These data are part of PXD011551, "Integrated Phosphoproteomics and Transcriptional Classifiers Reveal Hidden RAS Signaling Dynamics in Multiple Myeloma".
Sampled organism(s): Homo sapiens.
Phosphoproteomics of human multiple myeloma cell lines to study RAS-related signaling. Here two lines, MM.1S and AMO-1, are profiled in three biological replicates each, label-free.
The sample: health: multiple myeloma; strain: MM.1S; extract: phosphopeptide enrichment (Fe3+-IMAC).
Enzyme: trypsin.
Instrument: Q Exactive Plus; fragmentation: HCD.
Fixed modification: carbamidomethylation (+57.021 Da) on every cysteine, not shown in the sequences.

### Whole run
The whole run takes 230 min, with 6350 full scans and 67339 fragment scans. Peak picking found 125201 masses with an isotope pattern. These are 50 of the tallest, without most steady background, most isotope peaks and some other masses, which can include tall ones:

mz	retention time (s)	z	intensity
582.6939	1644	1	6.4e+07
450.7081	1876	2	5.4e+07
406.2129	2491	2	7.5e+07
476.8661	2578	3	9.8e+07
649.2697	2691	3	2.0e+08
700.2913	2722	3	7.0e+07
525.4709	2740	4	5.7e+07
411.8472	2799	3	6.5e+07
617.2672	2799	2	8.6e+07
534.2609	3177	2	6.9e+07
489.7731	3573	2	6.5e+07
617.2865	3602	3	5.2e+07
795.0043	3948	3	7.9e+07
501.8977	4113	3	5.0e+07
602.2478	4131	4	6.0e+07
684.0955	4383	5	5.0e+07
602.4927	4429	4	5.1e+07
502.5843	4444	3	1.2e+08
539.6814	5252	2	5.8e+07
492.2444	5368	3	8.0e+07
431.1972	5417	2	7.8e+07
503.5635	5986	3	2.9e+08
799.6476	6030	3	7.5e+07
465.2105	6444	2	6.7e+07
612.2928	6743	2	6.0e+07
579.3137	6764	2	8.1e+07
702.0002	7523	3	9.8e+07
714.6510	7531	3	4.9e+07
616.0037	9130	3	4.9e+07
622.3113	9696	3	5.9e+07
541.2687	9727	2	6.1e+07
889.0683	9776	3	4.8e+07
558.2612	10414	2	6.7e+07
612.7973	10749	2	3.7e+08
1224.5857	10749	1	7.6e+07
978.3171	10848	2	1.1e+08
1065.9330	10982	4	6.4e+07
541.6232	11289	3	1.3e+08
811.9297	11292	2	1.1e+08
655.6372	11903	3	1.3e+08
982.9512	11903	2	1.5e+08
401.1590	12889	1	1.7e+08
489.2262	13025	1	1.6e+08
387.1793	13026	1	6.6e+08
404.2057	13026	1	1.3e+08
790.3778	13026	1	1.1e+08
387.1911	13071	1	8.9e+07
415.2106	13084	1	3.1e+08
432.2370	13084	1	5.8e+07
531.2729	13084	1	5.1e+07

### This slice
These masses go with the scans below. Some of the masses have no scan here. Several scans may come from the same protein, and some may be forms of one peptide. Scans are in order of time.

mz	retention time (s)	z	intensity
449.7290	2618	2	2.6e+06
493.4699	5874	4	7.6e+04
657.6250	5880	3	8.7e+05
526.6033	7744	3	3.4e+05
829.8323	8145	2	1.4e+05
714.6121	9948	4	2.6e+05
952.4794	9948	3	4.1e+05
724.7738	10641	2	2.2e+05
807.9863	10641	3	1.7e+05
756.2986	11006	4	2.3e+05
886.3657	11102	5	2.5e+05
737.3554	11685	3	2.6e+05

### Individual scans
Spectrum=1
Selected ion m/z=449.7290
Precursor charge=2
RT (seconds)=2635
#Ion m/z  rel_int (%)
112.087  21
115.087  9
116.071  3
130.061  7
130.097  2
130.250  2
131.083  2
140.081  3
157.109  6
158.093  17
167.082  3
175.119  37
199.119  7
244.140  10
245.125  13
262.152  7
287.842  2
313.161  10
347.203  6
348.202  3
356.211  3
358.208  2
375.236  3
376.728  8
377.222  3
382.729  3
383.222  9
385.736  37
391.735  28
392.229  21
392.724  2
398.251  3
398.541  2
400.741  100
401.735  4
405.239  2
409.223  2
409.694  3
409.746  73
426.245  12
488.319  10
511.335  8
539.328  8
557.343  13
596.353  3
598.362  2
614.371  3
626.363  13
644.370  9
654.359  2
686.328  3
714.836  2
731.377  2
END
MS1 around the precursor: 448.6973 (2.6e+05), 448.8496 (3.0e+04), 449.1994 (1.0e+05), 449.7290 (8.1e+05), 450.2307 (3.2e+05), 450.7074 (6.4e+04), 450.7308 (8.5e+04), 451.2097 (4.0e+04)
Interpreted peaks: 175.119 is y1, 262.152 is y2, 375.236 is y3, 488.319 is y4, 244.140 is b2, 157.109 is y1-H2O, 158.093 is y1-NH3, 245.125 is y2-NH3, 358.208 is y3-NH3, 557.343 is y5-H3PO4, 644.370 is y6-H3PO4, 313.161 is b3-H3PO4, 426.245 is b4-H3PO4, 539.328 is b5-H3PO4, 626.363 is b6-H3PO4, 400.741 is parent-H3PO4++, 112.087 is imm R-NH3
Candidate peptides:
- RSS(+79.97)LLSR (0.95)
Source protein: Bcl-2-like protein 11 (BCL2L11, O43521)

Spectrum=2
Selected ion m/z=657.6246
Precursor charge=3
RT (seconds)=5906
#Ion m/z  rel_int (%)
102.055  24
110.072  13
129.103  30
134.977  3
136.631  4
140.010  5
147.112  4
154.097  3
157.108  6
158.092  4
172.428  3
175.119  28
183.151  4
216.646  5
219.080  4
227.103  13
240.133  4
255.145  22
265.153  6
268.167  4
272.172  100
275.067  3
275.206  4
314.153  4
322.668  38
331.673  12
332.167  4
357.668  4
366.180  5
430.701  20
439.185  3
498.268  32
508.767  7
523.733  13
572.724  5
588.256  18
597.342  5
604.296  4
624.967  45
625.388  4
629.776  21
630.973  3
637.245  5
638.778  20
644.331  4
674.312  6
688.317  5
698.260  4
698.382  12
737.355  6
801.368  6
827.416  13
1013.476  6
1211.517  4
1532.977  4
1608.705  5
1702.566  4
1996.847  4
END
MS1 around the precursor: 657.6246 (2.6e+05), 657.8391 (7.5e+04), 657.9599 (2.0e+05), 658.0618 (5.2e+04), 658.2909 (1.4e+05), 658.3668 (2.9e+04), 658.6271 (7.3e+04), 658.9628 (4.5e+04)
Interpreted peaks: 175.119 is y1, 272.172 is y2, 498.268 is y4, 698.382 is y6, 157.108 is b2++, 572.724 is b9++, 637.245 is b10++, 158.092 is y1-NH3, 255.145 is y2-NH3, 265.153 is b4-H3PO4++, 644.331 is b5-H3PO4, 322.668 is b5-H3PO4++, 366.180 is b6-H3PO4++, 430.701 is b7-H3PO4++, 523.733 is b9-H3PO4++, 588.256 is b10-H3PO4++, 638.778 is b11-H3PO4++, 688.317 is b12-H3PO4++, 801.368 is b14-H3PO4++, 624.967 is parent-H3PO4+++, 227.103 is int. PE, 102.055 is imm E
Candidate peptides:
- RRFS(+79.97)DSEGEETVPEPR (0.90)
- RRFSDS(+79.97)EGEETVPEPR (0.05)
Source protein: Battenin (CLN3, Q13286)

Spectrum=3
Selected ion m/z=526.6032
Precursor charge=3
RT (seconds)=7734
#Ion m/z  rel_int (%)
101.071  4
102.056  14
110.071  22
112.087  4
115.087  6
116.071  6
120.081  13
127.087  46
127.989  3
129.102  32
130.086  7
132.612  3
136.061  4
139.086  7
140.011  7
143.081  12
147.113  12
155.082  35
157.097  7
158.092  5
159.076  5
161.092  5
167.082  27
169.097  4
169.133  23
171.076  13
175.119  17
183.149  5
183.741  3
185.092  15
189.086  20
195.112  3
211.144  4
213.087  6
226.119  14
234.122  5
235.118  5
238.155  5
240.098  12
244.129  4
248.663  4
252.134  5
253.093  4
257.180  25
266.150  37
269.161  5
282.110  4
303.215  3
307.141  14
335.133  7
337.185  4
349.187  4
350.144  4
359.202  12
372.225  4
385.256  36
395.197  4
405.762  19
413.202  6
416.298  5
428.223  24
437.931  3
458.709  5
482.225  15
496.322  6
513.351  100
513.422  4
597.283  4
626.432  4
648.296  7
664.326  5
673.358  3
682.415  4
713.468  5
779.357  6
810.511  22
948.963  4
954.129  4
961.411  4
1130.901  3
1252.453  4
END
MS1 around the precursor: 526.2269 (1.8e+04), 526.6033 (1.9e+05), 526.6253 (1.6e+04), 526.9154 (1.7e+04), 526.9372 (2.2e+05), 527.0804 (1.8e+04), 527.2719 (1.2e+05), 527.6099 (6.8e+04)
Interpreted peaks: 147.113 is y1, 303.215 is y2, 416.298 is y3, 513.351 is y4, 257.180 is y4++, 626.432 is y5, 713.468 is y6, 810.511 is y7, 405.762 is y7++, 189.086 is b2, 129.102 is y1-H2O, 130.086 is y1-NH3, 496.322 is y4-NH3, 248.663 is y4-NH3++, 171.076 is b2-H2O, 161.092 is a2, 413.202 is int. PVTD, 597.283 is int. PVTDPS, 112.087 is imm R-NH3
Candidate peptides:
- STS(+79.97)PVTDPSIPIRK (0.75)
- S(+79.97)TSPVTDPSIPIRK (0.10)
- ST(+79.97)SPVTDPSIPIRK (0.05)
Source protein: ETS-related transcription factor Elf-4 (ELF4, Q99607)

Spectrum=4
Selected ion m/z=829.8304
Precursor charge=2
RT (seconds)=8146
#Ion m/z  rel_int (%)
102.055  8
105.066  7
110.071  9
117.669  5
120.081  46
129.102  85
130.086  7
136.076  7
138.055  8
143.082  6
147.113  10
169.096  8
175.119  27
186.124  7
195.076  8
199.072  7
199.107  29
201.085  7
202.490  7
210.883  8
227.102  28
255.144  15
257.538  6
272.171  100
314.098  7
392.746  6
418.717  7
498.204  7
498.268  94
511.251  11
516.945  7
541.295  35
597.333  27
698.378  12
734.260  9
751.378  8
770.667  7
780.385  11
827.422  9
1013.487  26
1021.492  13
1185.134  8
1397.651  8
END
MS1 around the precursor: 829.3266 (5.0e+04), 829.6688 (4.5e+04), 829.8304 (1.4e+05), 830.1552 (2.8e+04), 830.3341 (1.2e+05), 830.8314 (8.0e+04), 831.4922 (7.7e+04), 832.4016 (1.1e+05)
Relative to scan 2, the neutral mass is about 312.21 Da lighter. Recurring here: scan 2's y1, y2, y4 and y6.
Interpreted peaks: 175.119 is y1, 272.171 is y2, 498.268 is y4, 597.333 is y5, 698.378 is y6, 827.422 is y7, 1013.487 is y9, 255.144 is y2-NH3, 734.260 is b7-H3PO4, 199.107 is int. PE-CO, 227.102 is int. PE, 102.055 is imm E, 120.081 is imm F
Candidate peptides:
- FSDS(+79.97)EGEETVPEPR (0.65)
- FS(+79.97)DSEGEETVPEPR (0.35)
Source protein: Battenin (CLN3, Q13286)

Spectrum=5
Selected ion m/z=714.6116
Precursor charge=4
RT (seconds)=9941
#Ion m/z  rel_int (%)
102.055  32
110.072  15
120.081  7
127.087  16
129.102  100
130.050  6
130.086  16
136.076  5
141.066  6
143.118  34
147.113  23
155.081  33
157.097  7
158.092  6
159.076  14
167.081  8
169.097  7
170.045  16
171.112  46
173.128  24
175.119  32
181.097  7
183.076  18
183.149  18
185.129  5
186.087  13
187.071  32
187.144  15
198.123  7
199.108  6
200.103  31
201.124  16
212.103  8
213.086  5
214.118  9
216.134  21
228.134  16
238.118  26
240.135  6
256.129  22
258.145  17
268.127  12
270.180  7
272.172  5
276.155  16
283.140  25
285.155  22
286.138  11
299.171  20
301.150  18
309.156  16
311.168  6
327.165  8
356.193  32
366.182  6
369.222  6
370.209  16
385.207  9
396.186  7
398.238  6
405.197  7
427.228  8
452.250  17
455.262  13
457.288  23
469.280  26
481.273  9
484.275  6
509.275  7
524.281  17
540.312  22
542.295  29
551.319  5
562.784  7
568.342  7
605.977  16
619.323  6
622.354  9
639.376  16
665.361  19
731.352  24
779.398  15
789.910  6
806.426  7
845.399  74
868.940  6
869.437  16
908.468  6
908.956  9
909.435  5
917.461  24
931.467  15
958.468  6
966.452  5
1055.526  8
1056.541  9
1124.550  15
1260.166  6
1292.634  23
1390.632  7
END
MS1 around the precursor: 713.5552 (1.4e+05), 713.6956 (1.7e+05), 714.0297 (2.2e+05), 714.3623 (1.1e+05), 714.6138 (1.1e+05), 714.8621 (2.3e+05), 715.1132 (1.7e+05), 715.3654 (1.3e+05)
Interpreted peaks: 147.113 is y1, 276.155 is y2, 405.197 is y3, 731.352 is y6, 366.182 is y6++, 845.399 is y8, 958.468 is y9, 1055.526 is y10, 1390.632 is y13, 966.452 is y19++, 171.112 is b2, 270.180 is b3, 455.262 is b5, 568.342 is b6, 639.376 is b7, 129.102 is y1-H2O, 130.086 is y1-NH3, 258.145 is y2-H2O, 1124.550 is y11-H3PO4, 562.784 is y11-H3PO4++, 1292.634 is y13-H3PO4, 789.910 is y16-H3PO4++, 868.940 is y18-H3PO4++, 917.461 is y19-H3PO4++, 551.319 is b6-NH3, 622.354 is b7-NH3, 143.118 is a2, 212.103 is int. GGP, 228.134 is int. AVG, 238.118 is int. PGT-H2O, 256.129 is int. PGT, 268.127 is int. VGE-H2O, 285.155 is int. AVN, 286.138 is int. VGE, 299.171 is int. NAL, 309.156 is int. PTQ-H2O, 327.165 is int. PTQ, 356.193 is int. AVNA, 370.209 is int. NALA, 398.238 is int. VNAL, 542.295 is int. PGTASK, 102.055 is imm E
Candidate peptides:
- VAVNALAVGEPGTASKPAS(+79.97)PIGGPTQEEK (0.98)
Source protein: E1A-binding protein p400 (EP400, Q96L91)

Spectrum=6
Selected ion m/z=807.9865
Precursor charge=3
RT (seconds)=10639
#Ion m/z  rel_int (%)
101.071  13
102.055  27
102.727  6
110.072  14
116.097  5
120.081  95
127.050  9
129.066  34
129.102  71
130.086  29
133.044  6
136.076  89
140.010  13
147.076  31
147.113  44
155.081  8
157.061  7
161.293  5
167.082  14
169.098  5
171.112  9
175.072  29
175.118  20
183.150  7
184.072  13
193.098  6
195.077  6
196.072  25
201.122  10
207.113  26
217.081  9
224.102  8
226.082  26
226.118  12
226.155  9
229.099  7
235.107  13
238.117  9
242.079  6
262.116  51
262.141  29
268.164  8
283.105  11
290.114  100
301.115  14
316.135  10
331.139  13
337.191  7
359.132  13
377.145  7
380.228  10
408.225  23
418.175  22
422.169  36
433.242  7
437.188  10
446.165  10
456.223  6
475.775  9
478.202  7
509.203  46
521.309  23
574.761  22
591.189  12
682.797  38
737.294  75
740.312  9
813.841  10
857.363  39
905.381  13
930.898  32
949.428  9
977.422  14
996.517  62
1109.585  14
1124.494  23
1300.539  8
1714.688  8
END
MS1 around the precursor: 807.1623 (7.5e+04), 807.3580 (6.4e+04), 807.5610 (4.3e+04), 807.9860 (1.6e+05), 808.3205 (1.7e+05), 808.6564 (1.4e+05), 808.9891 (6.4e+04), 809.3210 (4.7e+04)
Interpreted peaks: 147.113 is y1, 262.141 is y2, 422.169 is y3, 509.203 is y4, 737.294 is y6, 905.381 is y8, 574.761 is y10++, 682.797 is y12++, 740.312 is y13++, 813.841 is y14++, 857.363 is y15++, 930.898 is y16++, 175.072 is b2, 129.102 is y1-H2O, 130.086 is y1-NH3, 157.061 is b2-H2O, 301.115 is b4-H3PO4, 147.076 is a2, 169.098 is int. PA, 207.113 is int. FS-CO, 217.081 is int. DT, 229.099 is int. PM, 235.107 is int. FS, 316.135 is int. PMS, 456.223 is int. DRSP, 591.189 is int. PMSCD, 120.081 is imm F, 133.044 is imm C(cam), 136.076 is imm Y
Candidate peptides:
- SSS(+79.97)GYFSFDTDRSPAPMSCDK (0.75)
- SS(+79.97)SGYFSFDTDRSPAPMSCDK (0.10)
- S(+79.97)SSGYFSFDTDRSPAPMSCDK (0.10)
Source protein: Bcl-2-like protein 11 (BCL2L11, O43521)

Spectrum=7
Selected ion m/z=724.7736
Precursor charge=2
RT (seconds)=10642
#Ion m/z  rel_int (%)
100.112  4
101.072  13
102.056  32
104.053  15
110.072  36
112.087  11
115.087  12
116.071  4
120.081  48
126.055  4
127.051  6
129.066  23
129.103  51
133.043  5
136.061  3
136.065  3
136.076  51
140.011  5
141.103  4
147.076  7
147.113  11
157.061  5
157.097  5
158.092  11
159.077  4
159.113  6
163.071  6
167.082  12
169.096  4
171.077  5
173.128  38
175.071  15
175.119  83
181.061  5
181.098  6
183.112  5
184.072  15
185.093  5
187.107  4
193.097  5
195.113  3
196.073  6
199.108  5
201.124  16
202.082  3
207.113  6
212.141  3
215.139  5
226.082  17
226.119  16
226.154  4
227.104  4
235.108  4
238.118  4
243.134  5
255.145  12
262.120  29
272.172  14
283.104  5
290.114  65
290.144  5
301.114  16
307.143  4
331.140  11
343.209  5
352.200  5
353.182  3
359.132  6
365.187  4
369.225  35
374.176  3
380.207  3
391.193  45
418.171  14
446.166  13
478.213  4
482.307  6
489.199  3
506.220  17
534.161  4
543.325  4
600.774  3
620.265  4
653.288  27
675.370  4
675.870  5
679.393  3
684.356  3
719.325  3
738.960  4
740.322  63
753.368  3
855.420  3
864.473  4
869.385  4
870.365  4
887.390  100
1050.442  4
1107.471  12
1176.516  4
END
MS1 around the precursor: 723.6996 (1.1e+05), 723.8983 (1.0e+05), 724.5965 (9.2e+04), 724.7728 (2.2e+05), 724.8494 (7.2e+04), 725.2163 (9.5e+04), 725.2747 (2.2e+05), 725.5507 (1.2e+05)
Interpreted peaks: 175.119 is y1, 290.144 is y2, 391.193 is y3, 506.220 is y4, 653.288 is y5, 740.322 is y6, 887.390 is y7, 1107.471 is y9, 175.071 is b2, 158.092 is y1-NH3, 489.199 is y4-NH3, 869.385 is y7-H2O, 870.365 is y7-NH3, 157.061 is b2-H2O, 301.114 is b4-H3PO4, 147.076 is a2, 207.113 is int. FS-CO, 235.108 is int. FS, 112.087 is imm R-NH3, 120.081 is imm F, 136.076 is imm Y
Candidate peptides:
- SSS(+79.97)GYFSFDTDR (0.90)
Source protein: Bcl-2-like protein 11 (BCL2L11, O43521)

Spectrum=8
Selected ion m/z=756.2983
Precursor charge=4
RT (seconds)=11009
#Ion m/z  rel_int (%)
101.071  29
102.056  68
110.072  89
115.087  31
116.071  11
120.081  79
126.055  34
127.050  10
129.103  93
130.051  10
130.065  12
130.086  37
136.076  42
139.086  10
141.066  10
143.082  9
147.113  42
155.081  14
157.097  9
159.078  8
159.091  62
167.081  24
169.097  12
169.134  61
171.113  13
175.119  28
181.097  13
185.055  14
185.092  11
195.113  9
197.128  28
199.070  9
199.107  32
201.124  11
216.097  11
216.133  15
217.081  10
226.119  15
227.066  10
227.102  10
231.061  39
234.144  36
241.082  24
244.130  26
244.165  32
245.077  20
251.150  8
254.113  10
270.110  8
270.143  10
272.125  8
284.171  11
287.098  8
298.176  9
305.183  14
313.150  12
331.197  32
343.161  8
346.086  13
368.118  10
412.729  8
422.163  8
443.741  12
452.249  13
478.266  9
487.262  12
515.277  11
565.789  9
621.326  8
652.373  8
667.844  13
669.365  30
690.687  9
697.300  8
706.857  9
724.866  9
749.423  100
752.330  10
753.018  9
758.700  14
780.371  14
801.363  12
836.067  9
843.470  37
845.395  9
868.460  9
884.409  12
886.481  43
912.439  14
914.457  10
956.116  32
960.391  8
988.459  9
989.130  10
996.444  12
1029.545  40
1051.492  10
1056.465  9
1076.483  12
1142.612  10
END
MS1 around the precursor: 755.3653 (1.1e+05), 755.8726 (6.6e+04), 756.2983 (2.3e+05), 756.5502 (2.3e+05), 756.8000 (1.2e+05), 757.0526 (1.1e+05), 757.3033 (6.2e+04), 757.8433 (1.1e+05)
Interpreted peaks: 147.113 is y1, 234.144 is y2, 305.183 is y3, 452.249 is y4, 652.373 is y6, 749.423 is y7, 886.481 is y8, 443.741 is y8++, 724.866 is y13++, 244.130 is b3, 129.103 is y1-H2O, 130.086 is y1-NH3, 868.460 is y8-H2O, 780.371 is y14-H2O++, 845.395 is y15-NH3++, 127.050 is b2-H2O, 226.119 is b3-H2O, 313.150 is b4-H3PO4, 216.133 is a3, 287.098 is int. DGN, 298.176 is int. PSL, 346.086 is int. DDD, 102.056 is imm E, 110.072 is imm H, 120.081 is imm F, 136.076 is imm Y
Candidate peptides:
- SGVS(+79.97)SDNEDDDDEEDGNYLHPSLFASK (0.50)
- SGVSS(+79.97)DNEDDDDEEDGNYLHPSLFASK (0.25)
- S(+79.97)GVSSDNEDDDDEEDGNYLHPSLFASK (0.10)
- another sequence or form (0.15)
Source protein: Splicing factor, suppressor of white-apricot homolog (SFSWAP, Q12872)

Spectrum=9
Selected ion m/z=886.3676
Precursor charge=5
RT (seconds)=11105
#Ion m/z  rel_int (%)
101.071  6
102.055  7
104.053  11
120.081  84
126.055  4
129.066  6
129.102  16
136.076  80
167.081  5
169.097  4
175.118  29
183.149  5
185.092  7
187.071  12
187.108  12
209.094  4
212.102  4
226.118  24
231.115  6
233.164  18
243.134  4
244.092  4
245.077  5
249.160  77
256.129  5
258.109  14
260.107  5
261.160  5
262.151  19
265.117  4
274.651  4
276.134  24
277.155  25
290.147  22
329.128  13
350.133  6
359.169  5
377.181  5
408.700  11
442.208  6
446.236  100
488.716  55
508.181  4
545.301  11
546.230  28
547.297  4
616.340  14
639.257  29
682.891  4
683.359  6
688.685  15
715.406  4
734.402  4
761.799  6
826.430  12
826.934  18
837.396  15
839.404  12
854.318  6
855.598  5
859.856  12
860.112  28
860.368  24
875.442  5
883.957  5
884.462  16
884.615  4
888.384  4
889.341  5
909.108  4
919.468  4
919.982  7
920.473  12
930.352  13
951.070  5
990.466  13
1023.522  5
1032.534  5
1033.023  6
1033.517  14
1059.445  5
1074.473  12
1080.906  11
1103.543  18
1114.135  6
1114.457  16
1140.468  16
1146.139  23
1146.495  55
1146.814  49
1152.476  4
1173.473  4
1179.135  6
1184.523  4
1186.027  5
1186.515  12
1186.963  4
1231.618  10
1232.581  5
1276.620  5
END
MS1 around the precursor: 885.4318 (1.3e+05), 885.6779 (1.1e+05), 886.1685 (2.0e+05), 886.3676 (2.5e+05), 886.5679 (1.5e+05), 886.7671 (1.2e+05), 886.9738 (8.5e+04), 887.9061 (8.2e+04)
Interpreted peaks: 175.118 is y1, 262.151 is y2, 547.297 is y4, 408.700 is y7++, 488.716 is y8++, 546.230 is y9++, 639.257 is y11++, 854.318 is y15++, 1179.135 is y30+++, 277.155 is b2, 920.473 is b16-H3PO4++, 249.160 is a2, 258.109 is int. EGA, 276.134 is int. GAF, 350.133 is int. YEG, 101.071 is imm Q, 102.055 is imm E, 120.081 is imm F, 136.076 is imm Y
Candidate peptides:
- LYEGAFLPS(+79.97)SQWPRPKPDGEDTS(+79.97)GEEDADDCPGDRESR as its M+2 isotope (0.30)
- LYEGAFLPS(+79.97)S(+79.97)QWPRPKPDGEDTSGEEDADDCPGDRESR as its M+2 isotope (0.20)
- LYEGAFLPSS(+79.97)QWPRPKPDGEDTS(+79.97)GEEDADDCPGDRESR as its M+2 isotope (0.20)
- LYEGAFLPS(+79.97)SQWPRPKPDGEDT(+79.97)SGEEDADDCPGDRESR as its M+2 isotope (0.10)
- another sequence or form (0.20)
Source protein: E1A-binding protein p400 (EP400, Q96L91), if the peptide is right

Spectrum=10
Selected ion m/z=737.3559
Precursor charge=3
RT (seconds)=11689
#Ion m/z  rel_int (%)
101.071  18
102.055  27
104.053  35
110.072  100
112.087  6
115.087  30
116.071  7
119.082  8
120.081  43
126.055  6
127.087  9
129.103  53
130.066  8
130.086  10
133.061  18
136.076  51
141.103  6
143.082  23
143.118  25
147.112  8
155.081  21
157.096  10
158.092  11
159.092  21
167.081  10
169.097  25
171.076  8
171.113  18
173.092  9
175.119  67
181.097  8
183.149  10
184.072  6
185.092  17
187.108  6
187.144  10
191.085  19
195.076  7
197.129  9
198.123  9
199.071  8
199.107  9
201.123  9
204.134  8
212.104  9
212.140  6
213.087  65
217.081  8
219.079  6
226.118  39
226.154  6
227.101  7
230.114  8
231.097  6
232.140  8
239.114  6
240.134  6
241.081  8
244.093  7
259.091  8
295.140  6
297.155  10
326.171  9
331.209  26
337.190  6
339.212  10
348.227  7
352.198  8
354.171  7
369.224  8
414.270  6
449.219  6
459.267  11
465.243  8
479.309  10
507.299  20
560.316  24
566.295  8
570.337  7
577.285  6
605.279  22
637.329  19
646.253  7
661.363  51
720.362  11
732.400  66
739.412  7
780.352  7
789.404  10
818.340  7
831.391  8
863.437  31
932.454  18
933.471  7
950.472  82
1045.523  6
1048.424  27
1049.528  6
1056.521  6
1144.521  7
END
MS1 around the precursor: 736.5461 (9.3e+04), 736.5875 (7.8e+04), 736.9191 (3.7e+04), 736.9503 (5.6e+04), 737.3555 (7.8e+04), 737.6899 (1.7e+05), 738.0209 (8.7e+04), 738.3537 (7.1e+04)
Interpreted peaks: 175.119 is y1, 331.209 is y3, 459.267 is y4, 560.316 is y5, 661.363 is y6, 732.400 is y7, 863.437 is y8, 950.472 is y9, 171.113 is b2, 158.092 is y1-NH3, 932.454 is y9-H2O, 297.155 is b4-H3PO4, 465.243 is b6-H3PO4, 566.295 is b7-H3PO4, 646.253 is b7-H2O, 637.329 is b8-H3PO4, 818.340 is b9-H2O, 143.118 is a2, 326.171 is int. PDL, 101.071 is imm Q, 104.053 is imm M, 112.087 is imm R-NH3
Candidate peptides:
- AVGS(+79.97)PATATPDLVSMATTQGVR (0.90)
- AVGSPATAT(+79.97)PDLVSMATTQGVR (0.05)
Source protein: E1A-binding protein p400 (EP400, Q96L91)

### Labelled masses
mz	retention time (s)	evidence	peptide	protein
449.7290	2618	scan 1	RSS(+79.97)LLSR	BCL2L11
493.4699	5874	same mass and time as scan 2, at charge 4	RRFS(+79.97)DSEGEETVPEPR (site uncertain)	CLN3
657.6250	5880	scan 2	RRFS(+79.97)DSEGEETVPEPR (site uncertain)	CLN3
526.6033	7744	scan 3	STS(+79.97)PVTDPSIPIRK (site uncertain)	ELF4
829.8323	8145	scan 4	FSDS(+79.97)EGEETVPEPR (site uncertain)	CLN3
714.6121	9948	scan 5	VAVNALAVGEPGTASKPAS(+79.97)PIGGPTQEEK	EP400
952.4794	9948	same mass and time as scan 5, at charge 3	VAVNALAVGEPGTASKPAS(+79.97)PIGGPTQEEK	EP400
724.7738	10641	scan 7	SSS(+79.97)GYFSFDTDR	BCL2L11
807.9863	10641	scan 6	SSS(+79.97)GYFSFDTDRSPAPMSCDK (site uncertain)	BCL2L11
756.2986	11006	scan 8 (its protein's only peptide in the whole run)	SGVS(+79.97)SDNEDDDDEEDGNYLHPSLFASK (site uncertain)	SFSWAP (rests on one peptide)
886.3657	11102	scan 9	LYEGAFLPS(+79.97)SQWPRPKPDGEDTS(+79.97)GEEDADDCPGDRESR as its M+2 isotope (only a guess)	EP400, if the peptide is right
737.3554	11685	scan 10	AVGS(+79.97)PATATPDLVSMATTQGVR (site uncertain)	EP400

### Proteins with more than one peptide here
- Scans 1, 6 and 7: 3 peptides of Bcl-2-like protein 11 (BCL2L11, O43521). These scans cover residues 85-112 of its 198 residues.
- Scans 2 and 4: 2 peptides of Battenin (CLN3, Q13286). These scans cover residues 9-24 of its 438 residues.
- Scans 5 and 10: 2 peptides of E1A-binding protein p400 (EP400, Q96L91). These scans cover residues 1714-1742 and 2683-2704 of its 3159 residues. Scan 9 may belong here too.